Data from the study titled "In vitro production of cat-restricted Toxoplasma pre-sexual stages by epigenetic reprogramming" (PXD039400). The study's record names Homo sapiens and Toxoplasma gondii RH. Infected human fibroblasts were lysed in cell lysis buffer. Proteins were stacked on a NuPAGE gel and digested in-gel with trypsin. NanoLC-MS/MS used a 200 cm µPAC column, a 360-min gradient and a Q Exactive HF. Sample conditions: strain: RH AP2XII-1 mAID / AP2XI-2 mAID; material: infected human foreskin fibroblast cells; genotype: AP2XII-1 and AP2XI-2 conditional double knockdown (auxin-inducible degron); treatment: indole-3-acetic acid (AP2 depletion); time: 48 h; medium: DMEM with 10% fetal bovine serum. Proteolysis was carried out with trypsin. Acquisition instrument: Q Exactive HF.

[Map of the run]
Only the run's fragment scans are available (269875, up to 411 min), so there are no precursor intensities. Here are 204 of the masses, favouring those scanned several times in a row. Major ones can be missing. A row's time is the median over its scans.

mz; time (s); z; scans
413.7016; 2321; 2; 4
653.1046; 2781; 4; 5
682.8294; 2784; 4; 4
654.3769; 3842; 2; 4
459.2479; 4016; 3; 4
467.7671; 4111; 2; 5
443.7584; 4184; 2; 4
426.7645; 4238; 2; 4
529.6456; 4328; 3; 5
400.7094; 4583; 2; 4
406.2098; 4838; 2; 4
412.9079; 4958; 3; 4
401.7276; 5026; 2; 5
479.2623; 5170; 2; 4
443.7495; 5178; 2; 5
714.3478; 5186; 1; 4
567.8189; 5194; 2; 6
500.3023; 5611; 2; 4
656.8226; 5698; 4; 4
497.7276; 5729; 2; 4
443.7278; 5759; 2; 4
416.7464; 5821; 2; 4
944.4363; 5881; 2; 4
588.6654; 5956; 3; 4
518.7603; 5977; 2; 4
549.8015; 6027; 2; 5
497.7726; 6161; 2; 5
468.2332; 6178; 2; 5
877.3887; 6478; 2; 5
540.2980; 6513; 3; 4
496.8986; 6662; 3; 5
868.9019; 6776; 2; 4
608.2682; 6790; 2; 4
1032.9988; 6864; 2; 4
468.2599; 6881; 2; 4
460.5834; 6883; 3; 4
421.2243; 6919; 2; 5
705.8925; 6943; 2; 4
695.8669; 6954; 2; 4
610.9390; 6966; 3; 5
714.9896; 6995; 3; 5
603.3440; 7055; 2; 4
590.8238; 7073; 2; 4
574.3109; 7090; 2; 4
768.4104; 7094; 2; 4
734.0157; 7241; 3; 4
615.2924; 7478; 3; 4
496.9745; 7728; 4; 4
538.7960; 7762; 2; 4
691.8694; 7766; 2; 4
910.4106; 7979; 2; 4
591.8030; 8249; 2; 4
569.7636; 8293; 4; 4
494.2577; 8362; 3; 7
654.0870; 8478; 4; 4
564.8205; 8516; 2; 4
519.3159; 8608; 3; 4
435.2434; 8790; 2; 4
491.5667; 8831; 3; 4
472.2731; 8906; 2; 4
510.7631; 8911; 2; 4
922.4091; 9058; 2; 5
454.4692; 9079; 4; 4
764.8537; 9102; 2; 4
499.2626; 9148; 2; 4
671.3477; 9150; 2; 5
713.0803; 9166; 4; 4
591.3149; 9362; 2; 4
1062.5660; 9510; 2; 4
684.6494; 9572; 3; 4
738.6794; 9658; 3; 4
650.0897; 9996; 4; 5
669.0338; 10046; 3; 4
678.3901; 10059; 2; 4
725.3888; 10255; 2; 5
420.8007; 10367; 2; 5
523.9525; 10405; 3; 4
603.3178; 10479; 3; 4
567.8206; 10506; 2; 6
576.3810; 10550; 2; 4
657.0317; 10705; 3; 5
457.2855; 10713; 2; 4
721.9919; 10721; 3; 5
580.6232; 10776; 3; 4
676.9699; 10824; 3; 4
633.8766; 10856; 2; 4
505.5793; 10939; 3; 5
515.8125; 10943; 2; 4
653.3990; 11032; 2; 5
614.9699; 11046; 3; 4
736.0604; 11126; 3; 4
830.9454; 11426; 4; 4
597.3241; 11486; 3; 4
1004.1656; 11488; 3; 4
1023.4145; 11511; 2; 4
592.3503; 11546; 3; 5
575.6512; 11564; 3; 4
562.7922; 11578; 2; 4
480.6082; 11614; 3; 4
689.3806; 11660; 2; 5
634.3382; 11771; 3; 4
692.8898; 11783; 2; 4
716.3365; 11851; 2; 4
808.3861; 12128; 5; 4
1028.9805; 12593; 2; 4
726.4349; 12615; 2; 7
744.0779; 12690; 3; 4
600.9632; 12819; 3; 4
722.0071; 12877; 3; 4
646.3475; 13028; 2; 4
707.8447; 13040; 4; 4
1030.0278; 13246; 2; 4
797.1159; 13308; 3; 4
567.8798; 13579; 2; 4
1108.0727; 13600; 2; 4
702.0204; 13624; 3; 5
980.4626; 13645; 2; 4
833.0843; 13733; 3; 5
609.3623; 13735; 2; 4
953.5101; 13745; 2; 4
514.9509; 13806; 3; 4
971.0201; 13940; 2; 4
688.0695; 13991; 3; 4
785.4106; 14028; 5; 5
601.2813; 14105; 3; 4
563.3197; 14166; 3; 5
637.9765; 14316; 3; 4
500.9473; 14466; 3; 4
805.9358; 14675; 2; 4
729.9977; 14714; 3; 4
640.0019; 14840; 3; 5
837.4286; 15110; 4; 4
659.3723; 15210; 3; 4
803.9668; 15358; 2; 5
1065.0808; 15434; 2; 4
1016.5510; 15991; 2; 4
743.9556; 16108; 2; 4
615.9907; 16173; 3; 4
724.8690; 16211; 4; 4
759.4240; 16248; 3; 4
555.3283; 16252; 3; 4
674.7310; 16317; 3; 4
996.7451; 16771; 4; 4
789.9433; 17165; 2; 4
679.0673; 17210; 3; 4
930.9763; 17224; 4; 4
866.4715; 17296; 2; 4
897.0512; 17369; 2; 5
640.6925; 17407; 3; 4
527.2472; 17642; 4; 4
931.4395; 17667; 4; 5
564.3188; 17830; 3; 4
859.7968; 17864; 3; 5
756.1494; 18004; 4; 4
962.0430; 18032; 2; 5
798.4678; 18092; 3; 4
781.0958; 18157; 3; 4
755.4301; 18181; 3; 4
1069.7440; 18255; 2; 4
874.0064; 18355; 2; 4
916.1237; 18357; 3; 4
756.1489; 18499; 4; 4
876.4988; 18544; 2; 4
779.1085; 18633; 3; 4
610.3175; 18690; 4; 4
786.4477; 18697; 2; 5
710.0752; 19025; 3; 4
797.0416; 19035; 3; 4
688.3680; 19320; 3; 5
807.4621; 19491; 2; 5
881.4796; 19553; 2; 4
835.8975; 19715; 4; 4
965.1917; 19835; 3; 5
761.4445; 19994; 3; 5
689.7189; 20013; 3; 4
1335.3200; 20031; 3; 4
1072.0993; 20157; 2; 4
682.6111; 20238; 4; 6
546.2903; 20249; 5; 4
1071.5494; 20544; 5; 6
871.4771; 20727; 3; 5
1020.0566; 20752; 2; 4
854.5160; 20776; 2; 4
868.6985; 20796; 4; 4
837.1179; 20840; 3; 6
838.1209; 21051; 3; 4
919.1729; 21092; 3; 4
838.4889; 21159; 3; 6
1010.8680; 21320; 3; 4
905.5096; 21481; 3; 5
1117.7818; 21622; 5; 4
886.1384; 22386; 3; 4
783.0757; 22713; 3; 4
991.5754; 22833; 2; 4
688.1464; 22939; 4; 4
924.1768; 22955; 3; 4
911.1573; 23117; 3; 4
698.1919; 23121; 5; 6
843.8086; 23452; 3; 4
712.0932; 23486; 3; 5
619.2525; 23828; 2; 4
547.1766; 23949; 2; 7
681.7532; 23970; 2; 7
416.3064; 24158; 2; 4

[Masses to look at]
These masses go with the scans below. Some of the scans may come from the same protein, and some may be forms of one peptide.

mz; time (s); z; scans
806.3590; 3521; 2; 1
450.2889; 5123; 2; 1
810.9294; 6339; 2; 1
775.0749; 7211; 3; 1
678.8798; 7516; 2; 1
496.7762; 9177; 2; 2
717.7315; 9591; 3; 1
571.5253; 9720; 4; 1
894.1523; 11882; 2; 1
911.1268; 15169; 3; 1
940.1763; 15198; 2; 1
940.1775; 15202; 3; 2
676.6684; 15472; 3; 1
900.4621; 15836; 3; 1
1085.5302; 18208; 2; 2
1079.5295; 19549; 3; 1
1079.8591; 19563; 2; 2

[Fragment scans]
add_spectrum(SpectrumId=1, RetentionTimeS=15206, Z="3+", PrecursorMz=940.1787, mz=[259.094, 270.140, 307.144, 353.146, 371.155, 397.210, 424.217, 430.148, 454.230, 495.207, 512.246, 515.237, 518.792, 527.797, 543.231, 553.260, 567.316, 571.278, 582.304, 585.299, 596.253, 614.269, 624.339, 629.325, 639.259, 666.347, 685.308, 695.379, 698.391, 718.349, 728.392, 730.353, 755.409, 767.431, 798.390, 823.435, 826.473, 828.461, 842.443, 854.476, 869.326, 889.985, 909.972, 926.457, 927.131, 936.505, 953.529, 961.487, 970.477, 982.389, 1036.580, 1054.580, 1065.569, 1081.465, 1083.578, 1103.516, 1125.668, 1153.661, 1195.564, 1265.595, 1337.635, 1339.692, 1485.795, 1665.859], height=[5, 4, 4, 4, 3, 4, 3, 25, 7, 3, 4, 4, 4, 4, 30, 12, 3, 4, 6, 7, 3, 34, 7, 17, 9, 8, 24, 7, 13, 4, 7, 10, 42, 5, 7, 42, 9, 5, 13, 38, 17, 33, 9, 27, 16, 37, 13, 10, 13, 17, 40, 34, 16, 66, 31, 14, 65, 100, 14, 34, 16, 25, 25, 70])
Sequence: RDEAILGVVTVPTQGQAFLGAAGIGSYK [firm]
From: 3'(2'),5'-bisphosphate nucleotidase 1 (BN1205_064125, V4ZAR6, Toxoplasma gondii)
Peak assignments: 397.210 -> y3, 454.230 -> y4, 567.316 -> y5, 624.339 -> y6, 695.379 -> y7, 823.435 -> y9, 936.505 -> y10, 1083.578 -> y11, 1339.692 -> y14, 1665.859 -> y17, 585.299 -> b5, 698.391 -> b6, 755.409 -> b7, 854.476 -> b8, 953.529 -> b9, 1054.580 -> b10, 527.797 -> b10^2, 1153.661 -> b11, 1065.569 -> y11-H2O, 1036.580 -> b10-H2O, 518.792 -> b10-H2O^2, 1125.668 -> a11, 512.246 -> int PTQGQ

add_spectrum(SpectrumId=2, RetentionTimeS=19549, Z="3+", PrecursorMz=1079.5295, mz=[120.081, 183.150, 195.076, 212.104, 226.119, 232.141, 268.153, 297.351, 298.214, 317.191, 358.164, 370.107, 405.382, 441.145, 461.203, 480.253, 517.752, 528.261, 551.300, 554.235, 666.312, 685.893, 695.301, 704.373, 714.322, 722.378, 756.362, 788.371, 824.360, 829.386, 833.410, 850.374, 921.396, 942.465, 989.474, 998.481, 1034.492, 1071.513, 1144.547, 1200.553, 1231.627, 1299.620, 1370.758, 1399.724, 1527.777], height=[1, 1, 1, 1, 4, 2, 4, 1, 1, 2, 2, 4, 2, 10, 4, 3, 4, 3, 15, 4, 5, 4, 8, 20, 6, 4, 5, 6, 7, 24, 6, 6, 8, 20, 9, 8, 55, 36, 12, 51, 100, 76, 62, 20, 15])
Sequence: GLPQMGTLGAGNHYAEIQVVEEIYDAYAAR [good]
From: RNA-splicing ligase RtcB homolog (BN1205_040730, A0A0F7UU90, Toxoplasma gondii)
Peak assignments: 317.191 -> y3, 480.253 -> y4, 551.300 -> y5, 666.312 -> y6, 829.386 -> y7, 942.465 -> y8, 1071.513 -> y9, 1200.553 -> y10, 1299.620 -> y11

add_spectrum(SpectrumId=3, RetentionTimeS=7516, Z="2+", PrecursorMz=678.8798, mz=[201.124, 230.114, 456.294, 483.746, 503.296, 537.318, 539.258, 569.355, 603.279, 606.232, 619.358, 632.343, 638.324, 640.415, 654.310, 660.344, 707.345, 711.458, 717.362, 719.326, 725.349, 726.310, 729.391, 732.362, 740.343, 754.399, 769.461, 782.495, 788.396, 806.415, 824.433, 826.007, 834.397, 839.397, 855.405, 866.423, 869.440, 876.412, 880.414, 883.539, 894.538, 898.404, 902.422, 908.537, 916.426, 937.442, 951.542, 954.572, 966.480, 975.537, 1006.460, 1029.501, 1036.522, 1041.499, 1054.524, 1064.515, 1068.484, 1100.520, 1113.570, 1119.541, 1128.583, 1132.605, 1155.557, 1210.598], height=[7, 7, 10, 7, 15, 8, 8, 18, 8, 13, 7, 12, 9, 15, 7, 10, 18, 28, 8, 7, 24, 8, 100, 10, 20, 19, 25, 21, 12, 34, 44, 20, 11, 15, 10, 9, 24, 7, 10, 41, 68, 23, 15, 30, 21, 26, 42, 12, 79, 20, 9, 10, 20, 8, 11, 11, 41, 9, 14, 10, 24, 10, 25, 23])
Sequence: DLSSATAAALPLAR [good]
From: OST-HTH associated domain protein (BN1205_045610, V4ZCY6, Toxoplasma gondii)
Peak assignments: 456.294 -> y4, 640.415 -> y6, 711.458 -> y7, 782.495 -> y8, 883.539 -> y9, 954.572 -> y10, 201.124 -> a2

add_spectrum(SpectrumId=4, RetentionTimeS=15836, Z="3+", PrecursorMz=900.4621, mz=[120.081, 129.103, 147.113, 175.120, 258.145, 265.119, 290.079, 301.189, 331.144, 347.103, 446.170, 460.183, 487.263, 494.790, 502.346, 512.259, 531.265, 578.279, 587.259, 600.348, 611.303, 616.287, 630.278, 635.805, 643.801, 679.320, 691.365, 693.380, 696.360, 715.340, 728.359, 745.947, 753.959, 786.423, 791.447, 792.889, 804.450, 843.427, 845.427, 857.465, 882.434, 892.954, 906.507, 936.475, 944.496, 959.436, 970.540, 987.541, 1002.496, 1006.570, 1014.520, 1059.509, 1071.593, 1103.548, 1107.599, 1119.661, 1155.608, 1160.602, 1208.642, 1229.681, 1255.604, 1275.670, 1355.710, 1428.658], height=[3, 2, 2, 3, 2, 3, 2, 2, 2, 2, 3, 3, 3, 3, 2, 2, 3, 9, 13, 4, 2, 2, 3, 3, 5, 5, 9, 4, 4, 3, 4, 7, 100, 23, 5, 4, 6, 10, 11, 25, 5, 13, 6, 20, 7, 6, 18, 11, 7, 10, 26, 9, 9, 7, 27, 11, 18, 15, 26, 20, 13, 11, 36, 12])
Sequence: LGC[Carbamidomethyl]EVLGVSVDSQFTHLAWINTPR [firm]
From: Peroxiredoxin-2 (PRDX2, P32119, Homo sapiens)
Peak assignments: 175.120 -> y1, 487.263 -> y4, 600.348 -> y5, 786.423 -> y6, 857.465 -> y7, 970.540 -> y8, 1107.599 -> y9, 1208.642 -> y10, 1355.710 -> y11, 843.427 -> y14^2, 892.954 -> y15^2, 936.475 -> y16^2, 331.144 -> b3, 460.183 -> b4, 1014.520 -> b10, 347.103 -> int GC[Carbamidomethyl]E, 446.170 -> int GC[Carbamidomethyl]EV, 120.081 -> F immonium

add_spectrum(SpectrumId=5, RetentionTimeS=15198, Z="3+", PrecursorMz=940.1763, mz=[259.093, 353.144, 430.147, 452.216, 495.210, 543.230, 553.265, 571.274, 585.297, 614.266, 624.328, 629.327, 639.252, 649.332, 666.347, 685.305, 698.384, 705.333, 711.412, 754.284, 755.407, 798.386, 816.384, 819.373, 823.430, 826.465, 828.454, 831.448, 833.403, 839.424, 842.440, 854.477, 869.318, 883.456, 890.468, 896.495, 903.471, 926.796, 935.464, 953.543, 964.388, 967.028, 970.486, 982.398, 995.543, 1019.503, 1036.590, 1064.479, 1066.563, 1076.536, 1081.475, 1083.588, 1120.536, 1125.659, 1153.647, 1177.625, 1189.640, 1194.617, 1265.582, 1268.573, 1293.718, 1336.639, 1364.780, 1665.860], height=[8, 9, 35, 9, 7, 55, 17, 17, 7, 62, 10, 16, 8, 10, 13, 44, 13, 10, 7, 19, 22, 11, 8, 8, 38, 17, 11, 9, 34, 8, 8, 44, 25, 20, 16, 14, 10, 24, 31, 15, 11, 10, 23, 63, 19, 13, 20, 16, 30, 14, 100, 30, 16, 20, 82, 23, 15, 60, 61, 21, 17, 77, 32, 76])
The same precursor as scan 1 and at about the same time. The peaks in common include scan 1's b7, b8, b9, b11, y6, y9, y11 and y17.
Sequence: RDEAILGVVTVPTQGQAFLGAAGIGSYK [good]
From: 3'(2'),5'-bisphosphate nucleotidase 1 (BN1205_064125, V4ZAR6, Toxoplasma gondii)
Peak assignments: 624.328 -> y6, 823.430 -> y9, 1083.588 -> y11, 1665.860 -> y17, 585.297 -> b5, 698.384 -> b6, 755.407 -> b7, 854.477 -> b8, 953.543 -> b9, 1153.647 -> b11, 1066.563 -> y11-NH3, 1036.590 -> b10-H2O, 1125.659 -> a11

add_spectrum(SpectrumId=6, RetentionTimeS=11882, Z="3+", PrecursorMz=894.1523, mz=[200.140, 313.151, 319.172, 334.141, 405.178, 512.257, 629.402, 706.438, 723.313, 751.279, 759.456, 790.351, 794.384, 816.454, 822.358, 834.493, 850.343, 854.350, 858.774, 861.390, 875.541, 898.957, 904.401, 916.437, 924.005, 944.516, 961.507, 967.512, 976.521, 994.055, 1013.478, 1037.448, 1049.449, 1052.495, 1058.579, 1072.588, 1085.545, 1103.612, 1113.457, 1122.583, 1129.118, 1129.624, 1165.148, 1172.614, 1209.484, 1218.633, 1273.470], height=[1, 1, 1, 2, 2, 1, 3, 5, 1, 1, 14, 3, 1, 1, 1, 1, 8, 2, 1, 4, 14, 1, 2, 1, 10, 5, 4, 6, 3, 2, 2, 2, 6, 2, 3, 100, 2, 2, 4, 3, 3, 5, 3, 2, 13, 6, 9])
Sequence: SYTALPLSPSLRPIVAPPENIQC[Carbamidomethyl]R as its M+1 isotope [good]
From: OST-HTH associated domain protein (BN1205_045610, V4ZCY6, Toxoplasma gondii)
Peak assignments: 916.437 -> y7, 1013.478 -> y8, 924.005 -> y16^2, 967.512 -> y17^2, 1072.588 -> y19^2, 1129.118 -> y20^2, 334.141 -> b3-H2O, 405.178 -> b4-H2O, 1129.624 -> y20^2 iso1

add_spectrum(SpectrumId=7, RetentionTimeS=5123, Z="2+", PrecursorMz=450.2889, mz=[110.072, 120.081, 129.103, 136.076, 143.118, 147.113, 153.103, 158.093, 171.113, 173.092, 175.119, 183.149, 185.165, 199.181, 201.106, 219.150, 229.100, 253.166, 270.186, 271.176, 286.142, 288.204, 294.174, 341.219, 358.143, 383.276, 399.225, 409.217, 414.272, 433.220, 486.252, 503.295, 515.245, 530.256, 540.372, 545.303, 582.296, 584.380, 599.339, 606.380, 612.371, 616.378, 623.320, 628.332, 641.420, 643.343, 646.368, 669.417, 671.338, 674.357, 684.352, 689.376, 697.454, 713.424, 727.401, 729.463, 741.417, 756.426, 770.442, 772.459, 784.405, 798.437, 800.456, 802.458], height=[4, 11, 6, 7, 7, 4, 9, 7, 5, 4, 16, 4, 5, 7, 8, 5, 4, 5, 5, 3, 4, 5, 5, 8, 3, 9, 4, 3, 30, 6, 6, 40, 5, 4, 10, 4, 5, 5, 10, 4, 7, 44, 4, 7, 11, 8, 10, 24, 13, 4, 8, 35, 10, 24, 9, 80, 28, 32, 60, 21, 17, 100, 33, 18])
Sequence: AVLLSQLR [firm]
From: OST-HTH associated domain protein (BN1205_045610, V4ZCY6, Toxoplasma gondii)
Peak assignments: 175.119 -> y1, 288.204 -> y2, 503.295 -> y4, 616.378 -> y5, 729.463 -> y6, 171.113 -> b2, 612.371 -> b6, 158.093 -> y1-NH3, 271.176 -> y2-NH3, 153.103 -> b2-H2O, 143.118 -> a2, 584.380 -> a6

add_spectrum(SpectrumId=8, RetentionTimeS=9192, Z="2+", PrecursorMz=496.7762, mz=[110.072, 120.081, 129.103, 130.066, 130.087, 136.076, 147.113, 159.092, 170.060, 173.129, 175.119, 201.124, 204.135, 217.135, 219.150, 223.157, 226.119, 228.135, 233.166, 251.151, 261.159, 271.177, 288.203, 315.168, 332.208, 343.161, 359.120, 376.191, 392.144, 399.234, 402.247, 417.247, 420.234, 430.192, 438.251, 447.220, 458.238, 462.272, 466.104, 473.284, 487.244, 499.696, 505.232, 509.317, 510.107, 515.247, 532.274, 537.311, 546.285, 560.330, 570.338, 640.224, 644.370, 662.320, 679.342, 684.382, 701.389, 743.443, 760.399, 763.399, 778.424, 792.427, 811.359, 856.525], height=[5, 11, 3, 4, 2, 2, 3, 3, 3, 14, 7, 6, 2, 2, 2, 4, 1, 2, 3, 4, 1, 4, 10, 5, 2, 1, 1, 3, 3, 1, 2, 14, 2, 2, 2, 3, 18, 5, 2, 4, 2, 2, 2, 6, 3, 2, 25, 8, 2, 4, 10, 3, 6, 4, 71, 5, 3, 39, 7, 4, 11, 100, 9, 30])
Sequence: SLLFDELR [firm]
From: RNA-splicing ligase RtcB homolog (BN1205_040730, A0A0F7UU90, Toxoplasma gondii)
Peak assignments: 175.119 -> y1, 288.203 -> y2, 417.247 -> y3, 532.274 -> y4, 679.342 -> y5, 792.427 -> y6, 201.124 -> b2, 271.177 -> y2-NH3, 399.234 -> y3-H2O, 515.247 -> y4-NH3, 662.320 -> y5-NH3, 173.129 -> a2, 233.166 -> int LF-CO, 261.159 -> int LF, 376.191 -> int LFD, 392.144 -> int FDE, 505.232 -> int LFDE, 120.081 -> F immonium

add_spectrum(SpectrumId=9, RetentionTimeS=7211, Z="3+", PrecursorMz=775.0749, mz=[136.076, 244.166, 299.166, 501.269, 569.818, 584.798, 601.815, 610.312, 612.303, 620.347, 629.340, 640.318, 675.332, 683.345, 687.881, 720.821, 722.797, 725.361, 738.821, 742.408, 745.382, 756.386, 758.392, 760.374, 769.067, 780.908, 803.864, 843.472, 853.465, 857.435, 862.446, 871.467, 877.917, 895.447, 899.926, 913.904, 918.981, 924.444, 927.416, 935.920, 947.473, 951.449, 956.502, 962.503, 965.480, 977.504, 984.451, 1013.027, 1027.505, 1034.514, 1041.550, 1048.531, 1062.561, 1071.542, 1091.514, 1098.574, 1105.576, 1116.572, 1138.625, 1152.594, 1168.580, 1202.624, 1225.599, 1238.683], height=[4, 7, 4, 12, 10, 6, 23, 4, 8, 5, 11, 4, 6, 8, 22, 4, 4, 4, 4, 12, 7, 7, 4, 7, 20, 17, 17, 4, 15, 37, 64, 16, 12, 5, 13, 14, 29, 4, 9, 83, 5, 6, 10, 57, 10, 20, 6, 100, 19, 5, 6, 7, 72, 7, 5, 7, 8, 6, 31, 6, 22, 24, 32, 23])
Sequence: QAVTSLYADQIRPYQSEVVR [good]
From: OST-HTH associated domain protein (BN1205_045610, V4ZCY6, Toxoplasma gondii)
Peak assignments: 977.504 -> y8, 687.881 -> y11^2, 745.382 -> y12^2, 780.908 -> y13^2, 862.446 -> y14^2, 918.981 -> y15^2, 962.503 -> y16^2, 1013.027 -> y17^2, 1062.561 -> y18^2, 299.166 -> b3, 1116.572 -> y9-NH3, 769.067 -> precursor-H2O^3, 136.076 -> Y immonium
Another precursor seems to contribute: IKGDVPSVGLEGPDVDLQGPEAK, charge 3, m/z 774.08; its peaks: 501.269 -> y5, 742.408 -> y7, 857.435 -> y8, 956.502 -> y9, 1168.580 -> y11, 1225.599 -> y12

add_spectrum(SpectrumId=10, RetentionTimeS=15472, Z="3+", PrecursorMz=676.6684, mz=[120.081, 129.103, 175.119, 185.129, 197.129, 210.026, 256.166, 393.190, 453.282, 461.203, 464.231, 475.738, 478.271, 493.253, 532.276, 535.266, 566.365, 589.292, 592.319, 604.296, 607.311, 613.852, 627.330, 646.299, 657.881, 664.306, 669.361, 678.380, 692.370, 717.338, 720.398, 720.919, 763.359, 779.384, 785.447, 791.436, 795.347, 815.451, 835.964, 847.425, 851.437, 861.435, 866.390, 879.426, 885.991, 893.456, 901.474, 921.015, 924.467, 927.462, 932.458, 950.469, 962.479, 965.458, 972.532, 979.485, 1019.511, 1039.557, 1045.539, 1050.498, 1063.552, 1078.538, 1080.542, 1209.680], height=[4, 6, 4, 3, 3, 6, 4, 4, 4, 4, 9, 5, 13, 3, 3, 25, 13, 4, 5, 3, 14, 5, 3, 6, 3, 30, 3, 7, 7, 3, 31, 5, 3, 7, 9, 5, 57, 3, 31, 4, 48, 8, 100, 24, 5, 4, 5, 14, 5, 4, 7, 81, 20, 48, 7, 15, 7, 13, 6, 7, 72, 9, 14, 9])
Sequence: GLGHQVATDALVAMEAAMSR [good]
From: RNA-splicing ligase RtcB homolog (BN1205_040730, A0A0F7UU90, Toxoplasma gondii)
Peak assignments: 175.119 -> y1, 393.190 -> y3, 464.231 -> y4, 535.266 -> y5, 664.306 -> y6, 795.347 -> y7, 866.390 -> y8, 965.458 -> y9, 1078.538 -> y10, 493.253 -> b5, 592.319 -> b6, 879.426 -> b9, 950.469 -> b10, 475.738 -> b10^2, 1063.552 -> b11, 532.276 -> b11^2, 927.462 -> b19^2, 646.299 -> y6-H2O, 861.435 -> b9-H2O, 932.458 -> b10-H2O, 1045.539 -> b11-H2O, 851.437 -> a9, 185.129 -> int AL

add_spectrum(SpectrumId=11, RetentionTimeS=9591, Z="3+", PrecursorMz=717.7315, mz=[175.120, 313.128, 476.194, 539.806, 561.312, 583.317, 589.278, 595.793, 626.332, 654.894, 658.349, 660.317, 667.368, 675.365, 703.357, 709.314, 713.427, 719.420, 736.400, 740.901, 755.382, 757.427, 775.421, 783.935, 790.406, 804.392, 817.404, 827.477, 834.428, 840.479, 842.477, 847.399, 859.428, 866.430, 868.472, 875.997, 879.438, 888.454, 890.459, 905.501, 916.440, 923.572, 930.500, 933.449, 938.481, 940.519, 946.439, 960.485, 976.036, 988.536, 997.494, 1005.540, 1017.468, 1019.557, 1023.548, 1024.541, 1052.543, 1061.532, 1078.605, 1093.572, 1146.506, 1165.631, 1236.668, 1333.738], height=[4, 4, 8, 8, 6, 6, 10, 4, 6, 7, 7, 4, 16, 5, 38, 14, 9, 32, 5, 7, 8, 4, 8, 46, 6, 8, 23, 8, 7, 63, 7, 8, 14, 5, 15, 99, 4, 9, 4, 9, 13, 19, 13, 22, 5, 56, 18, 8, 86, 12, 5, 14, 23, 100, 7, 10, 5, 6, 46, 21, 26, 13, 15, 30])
Sequence: LSAEALEEQTRPLPLAIGSR [firm]
From: OST-HTH associated domain protein (BN1205_045610, V4ZCY6, Toxoplasma gondii)
Peak assignments: 175.120 -> y1, 713.427 -> y7, 923.572 -> y9, 654.894 -> y12^2, 719.420 -> y13^2, 783.935 -> y14^2, 840.479 -> y15^2, 875.997 -> y16^2, 940.519 -> y17^2, 976.036 -> y18^2, 1019.557 -> y19^2, 775.421 -> y14-NH3^2

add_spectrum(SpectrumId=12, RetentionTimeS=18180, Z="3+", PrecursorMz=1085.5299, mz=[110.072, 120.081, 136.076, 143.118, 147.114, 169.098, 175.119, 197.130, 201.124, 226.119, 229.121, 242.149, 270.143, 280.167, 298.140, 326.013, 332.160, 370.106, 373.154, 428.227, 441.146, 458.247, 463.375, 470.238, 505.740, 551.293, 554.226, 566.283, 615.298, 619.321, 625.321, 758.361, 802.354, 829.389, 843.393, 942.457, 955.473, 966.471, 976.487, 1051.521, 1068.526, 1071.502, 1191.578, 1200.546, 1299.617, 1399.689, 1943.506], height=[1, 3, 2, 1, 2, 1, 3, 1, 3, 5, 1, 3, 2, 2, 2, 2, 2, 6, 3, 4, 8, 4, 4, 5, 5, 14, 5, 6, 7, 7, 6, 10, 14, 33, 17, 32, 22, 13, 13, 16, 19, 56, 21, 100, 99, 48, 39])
Sequence: GLPQM[Oxidation]GTLGAGNHYAEIQVVEEIYDAYAAR as its M+2 isotope [good]
From: RNA-splicing ligase RtcB homolog (BN1205_040730, A0A0F7UU90, Toxoplasma gondii)
Peak assignments: 175.119 -> y1, 551.293 -> y5, 829.389 -> y7, 1071.502 -> y9, 1200.546 -> y10, 1299.617 -> y11, 1191.578 -> y21^2, 942.457 -> b10, 143.118 -> a2, 226.119 -> int PQ, 242.149 -> int IQ, 373.154 -> int PQM[Oxidation], 110.072 -> H immonium, 136.076 -> Y immonium

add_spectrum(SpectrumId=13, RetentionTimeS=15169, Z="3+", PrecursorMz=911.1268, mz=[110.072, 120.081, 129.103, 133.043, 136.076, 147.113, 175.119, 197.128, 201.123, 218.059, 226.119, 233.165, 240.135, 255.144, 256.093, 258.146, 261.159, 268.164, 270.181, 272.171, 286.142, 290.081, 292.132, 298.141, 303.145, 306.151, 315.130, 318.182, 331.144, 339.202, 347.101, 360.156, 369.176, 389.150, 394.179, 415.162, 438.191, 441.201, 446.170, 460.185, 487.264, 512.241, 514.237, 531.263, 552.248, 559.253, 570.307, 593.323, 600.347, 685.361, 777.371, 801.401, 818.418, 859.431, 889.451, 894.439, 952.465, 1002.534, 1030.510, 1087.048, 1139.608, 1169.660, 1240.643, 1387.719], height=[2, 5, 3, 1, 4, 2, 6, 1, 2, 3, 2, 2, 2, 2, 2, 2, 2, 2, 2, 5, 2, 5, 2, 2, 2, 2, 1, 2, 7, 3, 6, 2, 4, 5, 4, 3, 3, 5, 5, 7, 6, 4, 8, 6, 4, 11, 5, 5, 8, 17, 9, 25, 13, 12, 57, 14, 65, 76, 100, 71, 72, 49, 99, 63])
Relative to scan 4, this peptide measures about 31.99 Da heavier. The peaks in common include scan 4's b3, b4, y1, y4 and y5. Moved by the same mass: that scan's y6 to 818.418, y7 to 889.451, y8 to 1002.534, y9 to 1139.608, y10 to 1240.643.
Sequence: LGC[Carbamidomethyl]EVLGVSVDSQFTHLAW[Dioxidation]INTPR [good]
From: Peroxiredoxin-2 (PRDX2, P32119, Homo sapiens)
Peak assignments: 175.119 -> y1, 272.171 -> y2, 487.264 -> y4, 600.347 -> y5, 818.418 -> y6, 889.451 -> y7, 1002.534 -> y8, 1139.608 -> y9, 570.307 -> y9^2, 1240.643 -> y10, 1387.719 -> y11, 859.431 -> y14^2, 952.465 -> y16^2, 1030.510 -> y18^2, 1087.048 -> y19^2, 331.144 -> b3, 460.185 -> b4, 559.253 -> b5, 255.144 -> y2-NH3, 801.401 -> y6-NH3, 685.361 -> y11-H2O^2, 303.145 -> a3, 531.263 -> a5, 218.059 -> int GC[Carbamidomethyl], 270.181 -> int VLG, 290.081 -> int C[Carbamidomethyl]E, 347.101 -> int GC[Carbamidomethyl]E, 389.150 -> int C[Carbamidomethyl]EV, 446.170 -> int GC[Carbamidomethyl]EV, 514.237 -> int QFTH, 110.072 -> H immonium, 120.081 -> F immonium, 133.043 -> C(cam) immonium

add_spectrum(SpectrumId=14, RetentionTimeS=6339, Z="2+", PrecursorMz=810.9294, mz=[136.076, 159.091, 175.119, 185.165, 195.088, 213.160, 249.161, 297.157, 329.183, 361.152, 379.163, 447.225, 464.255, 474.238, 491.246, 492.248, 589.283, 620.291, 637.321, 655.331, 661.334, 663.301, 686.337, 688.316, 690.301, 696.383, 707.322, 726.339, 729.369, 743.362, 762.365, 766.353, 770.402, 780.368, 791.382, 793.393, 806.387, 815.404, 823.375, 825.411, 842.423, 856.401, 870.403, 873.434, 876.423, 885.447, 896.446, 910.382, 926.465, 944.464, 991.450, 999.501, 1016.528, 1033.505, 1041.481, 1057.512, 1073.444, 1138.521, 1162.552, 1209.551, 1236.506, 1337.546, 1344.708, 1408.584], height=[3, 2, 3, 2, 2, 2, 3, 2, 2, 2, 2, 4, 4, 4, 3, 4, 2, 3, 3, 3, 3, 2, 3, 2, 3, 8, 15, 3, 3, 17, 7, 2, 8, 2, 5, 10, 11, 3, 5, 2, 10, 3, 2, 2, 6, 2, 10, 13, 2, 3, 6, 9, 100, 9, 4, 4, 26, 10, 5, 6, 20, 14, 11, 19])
Sequence: LYGSAIPIVSEENTK [firm]
From: 3'(2'),5'-bisphosphate nucleotidase 1 (BN1205_064125, V4ZAR6, Toxoplasma gondii)
Peak assignments: 491.246 -> y4, 620.291 -> y5, 707.322 -> y6, 806.387 -> y7, 1016.528 -> y9, 1344.708 -> y13, 492.248 -> b5, 690.301 -> y6-NH3, 999.501 -> y9-NH3, 474.238 -> b5-H2O, 249.161 -> a2, 329.183 -> int GSAI, 379.163 -> int YGSA, 655.331 -> int PIVSEE, 136.076 -> Y immonium
Another precursor seems to contribute: VIATYYSC[Carbamidomethyl]IEMDR, charge 2, m/z 810.87; its peaks: 175.119 -> y1, 213.160 -> b2, 910.382 -> y7, 1073.444 -> y8, 1236.506 -> y9, 1337.546 -> y10, 1408.584 -> y11

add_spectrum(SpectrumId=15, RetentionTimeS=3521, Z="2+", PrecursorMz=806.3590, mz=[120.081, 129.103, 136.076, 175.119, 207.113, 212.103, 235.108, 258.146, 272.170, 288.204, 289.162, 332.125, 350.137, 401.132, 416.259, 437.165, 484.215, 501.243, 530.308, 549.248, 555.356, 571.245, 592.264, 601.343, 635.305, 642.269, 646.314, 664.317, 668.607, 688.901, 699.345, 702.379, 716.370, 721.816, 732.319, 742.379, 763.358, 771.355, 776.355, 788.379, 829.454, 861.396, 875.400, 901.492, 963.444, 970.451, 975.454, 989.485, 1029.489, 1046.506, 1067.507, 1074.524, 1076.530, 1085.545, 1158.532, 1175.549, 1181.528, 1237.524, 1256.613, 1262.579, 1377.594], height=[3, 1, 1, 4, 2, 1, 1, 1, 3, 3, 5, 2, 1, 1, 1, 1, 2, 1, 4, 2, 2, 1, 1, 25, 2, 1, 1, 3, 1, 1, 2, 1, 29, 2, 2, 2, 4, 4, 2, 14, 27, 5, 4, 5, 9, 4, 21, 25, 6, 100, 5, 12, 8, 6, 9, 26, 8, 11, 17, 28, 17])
Sequence: FSDSEGC[Carbamidomethyl]LDANQIR [firm]
From: Uncharacterized protein (BN1205_097440, B9PIK4, Toxoplasma gondii)
Peak assignments: 175.119 -> y1, 288.204 -> y2, 416.259 -> y3, 530.308 -> y4, 601.343 -> y5, 716.370 -> y6, 829.454 -> y7, 989.485 -> y8, 1046.506 -> y9, 1175.549 -> y10, 1262.579 -> y11, 235.108 -> b2, 350.137 -> b3, 437.165 -> b4, 699.345 -> y6-NH3, 1029.489 -> y9-NH3, 1158.532 -> y10-NH3, 332.125 -> b3-H2O, 207.113 -> a2, 120.081 -> F immonium

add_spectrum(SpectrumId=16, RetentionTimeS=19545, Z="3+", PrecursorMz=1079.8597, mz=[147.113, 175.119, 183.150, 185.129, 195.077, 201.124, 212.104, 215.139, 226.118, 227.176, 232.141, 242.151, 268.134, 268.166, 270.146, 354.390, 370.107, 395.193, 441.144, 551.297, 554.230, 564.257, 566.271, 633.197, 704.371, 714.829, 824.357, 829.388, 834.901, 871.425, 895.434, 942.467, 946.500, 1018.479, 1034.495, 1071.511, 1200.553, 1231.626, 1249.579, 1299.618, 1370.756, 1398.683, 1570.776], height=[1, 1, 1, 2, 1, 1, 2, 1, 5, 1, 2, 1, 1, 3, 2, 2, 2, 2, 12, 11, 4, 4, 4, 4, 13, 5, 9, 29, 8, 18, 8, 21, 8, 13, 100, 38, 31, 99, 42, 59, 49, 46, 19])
Against scan 2, this peptide measures about 0.99 Da heavier. Recurring here: scan 2's y5, y7, y8, y9, y10 and y11.
Sequence: GLPQMGTLGAGN[Deamidated]HYAEIQVVEEIYDAYAAR [tentative]; GLPQMGTLGAGNHYAEIQVVEEIYDAYAAR as its M+1 isotope [speculative]; GLPQMGTLGAGNHYAEIQ[Deamidated]VVEEIYDAYAAR [speculative]
Either deamidation, or the instrument picked a heavier isotope.
From: RNA-splicing ligase RtcB homolog (BN1205_040730, A0A0F7UU90, Toxoplasma gondii)
Peak assignments for the first candidate: 175.119 -> y1, 551.297 -> y5, 829.388 -> y7, 942.467 -> y8, 1071.511 -> y9, 1200.553 -> y10, 1299.618 -> y11, 1398.683 -> y12, 268.166 -> b3, 566.271 -> b6-H2O, 242.151 -> int LGA

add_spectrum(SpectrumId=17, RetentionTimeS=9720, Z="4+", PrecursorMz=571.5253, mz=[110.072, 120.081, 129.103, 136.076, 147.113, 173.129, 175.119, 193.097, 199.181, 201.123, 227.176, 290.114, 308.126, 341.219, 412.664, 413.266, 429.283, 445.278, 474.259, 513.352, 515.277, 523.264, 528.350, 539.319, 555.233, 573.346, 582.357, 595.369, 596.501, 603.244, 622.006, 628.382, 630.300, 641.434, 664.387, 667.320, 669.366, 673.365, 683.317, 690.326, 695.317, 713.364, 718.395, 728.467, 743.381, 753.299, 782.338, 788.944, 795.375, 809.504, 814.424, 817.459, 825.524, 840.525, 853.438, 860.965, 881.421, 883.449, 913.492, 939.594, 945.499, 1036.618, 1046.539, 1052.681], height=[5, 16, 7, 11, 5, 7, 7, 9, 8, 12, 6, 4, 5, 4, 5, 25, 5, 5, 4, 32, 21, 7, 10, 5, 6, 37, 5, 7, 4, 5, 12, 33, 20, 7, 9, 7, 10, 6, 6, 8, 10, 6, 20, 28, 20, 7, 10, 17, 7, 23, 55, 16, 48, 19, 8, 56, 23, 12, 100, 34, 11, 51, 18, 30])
Sequence: QSPDDLDMHVVYDVSHNIAK [fair]
From: RNA-splicing ligase RtcB homolog (BN1205_040730, A0A0F7UU90, Toxoplasma gondii), if the peptide is right
Peak assignments: 147.113 -> y1, 445.278 -> y4, 669.366 -> y6, 883.449 -> y8, 1046.539 -> y9, 129.103 -> y1-H2O, 201.123 -> y2-NH3, 753.299 -> b7-H2O, 110.072 -> H immonium, 136.076 -> Y immonium

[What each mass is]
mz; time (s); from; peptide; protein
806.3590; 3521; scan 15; FSDSEGC[Carbamidomethyl]LDANQIR; Uncharacterized protein (B9PIK4)
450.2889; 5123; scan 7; AVLLSQLR; OST-HTH associated domain protein (V4ZCY6)
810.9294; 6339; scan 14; LYGSAIPIVSEENTK; 3'(2'),5'-bisphosphate nucleotidase 1 (V4ZAR6)
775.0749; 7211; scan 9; QAVTSLYADQIRPYQSEVVR; OST-HTH associated domain protein (V4ZCY6)
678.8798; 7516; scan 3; DLSSATAAALPLAR; OST-HTH associated domain protein (V4ZCY6)
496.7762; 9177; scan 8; SLLFDELR; RNA-splicing ligase RtcB homolog (A0A0F7UU90)
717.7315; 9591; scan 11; LSAEALEEQTRPLPLAIGSR; OST-HTH associated domain protein (V4ZCY6)
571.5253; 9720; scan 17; QSPDDLDMHVVYDVSHNIAK (uncertain); RNA-splicing ligase RtcB homolog (A0A0F7UU90), if the peptide is right
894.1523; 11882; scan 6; SYTALPLSPSLRPIVAPPENIQC[Carbamidomethyl]R as its M+1 isotope; OST-HTH associated domain protein (V4ZCY6)
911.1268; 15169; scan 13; LGC[Carbamidomethyl]EVLGVSVDSQFTHLAW[Dioxidation]INTPR; PRDX2
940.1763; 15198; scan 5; RDEAILGVVTVPTQGQAFLGAAGIGSYK; 3'(2'),5'-bisphosphate nucleotidase 1 (V4ZAR6)
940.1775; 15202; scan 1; RDEAILGVVTVPTQGQAFLGAAGIGSYK; 3'(2'),5'-bisphosphate nucleotidase 1 (V4ZAR6)
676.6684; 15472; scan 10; GLGHQVATDALVAMEAAMSR; RNA-splicing ligase RtcB homolog (A0A0F7UU90)
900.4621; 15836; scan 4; LGC[Carbamidomethyl]EVLGVSVDSQFTHLAWINTPR; PRDX2
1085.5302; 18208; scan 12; GLPQM[Oxidation]GTLGAGNHYAEIQVVEEIYDAYAAR as its M+2 isotope; RNA-splicing ligase RtcB homolog (A0A0F7UU90)
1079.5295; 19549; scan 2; GLPQMGTLGAGNHYAEIQVVEEIYDAYAAR; RNA-splicing ligase RtcB homolog (A0A0F7UU90)
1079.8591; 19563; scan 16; GLPQMGTLGAGN[Deamidated]HYAEIQVVEEIYDAYAAR (uncertain); RNA-splicing ligase RtcB homolog (A0A0F7UU90)

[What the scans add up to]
- Scans 1, 5 and 14: 2 peptides of 3'(2'),5'-bisphosphate nucleotidase 1 (BN1205_064125, V4ZAR6, Toxoplasma gondii). These scans cover residues 86-100 and 140-167 of its 327 residues.
- Scans 2, 8, 10, 12 and 16: 3 peptides of RNA-splicing ligase RtcB homolog (BN1205_040730, A0A0F7UU90, Toxoplasma gondii). These scans cover residues 53-60, 229-258 and 278-297 of its 519 residues. Scan 17 may belong here too.
- Scans 3, 6, 7, 9 and 11: 5 peptides of OST-HTH associated domain protein (BN1205_045610, V4ZCY6, Toxoplasma gondii). These scans cover residues 134-153, 309-328, 705-718, 914-921 and 1331-1354 of its 1469 residues.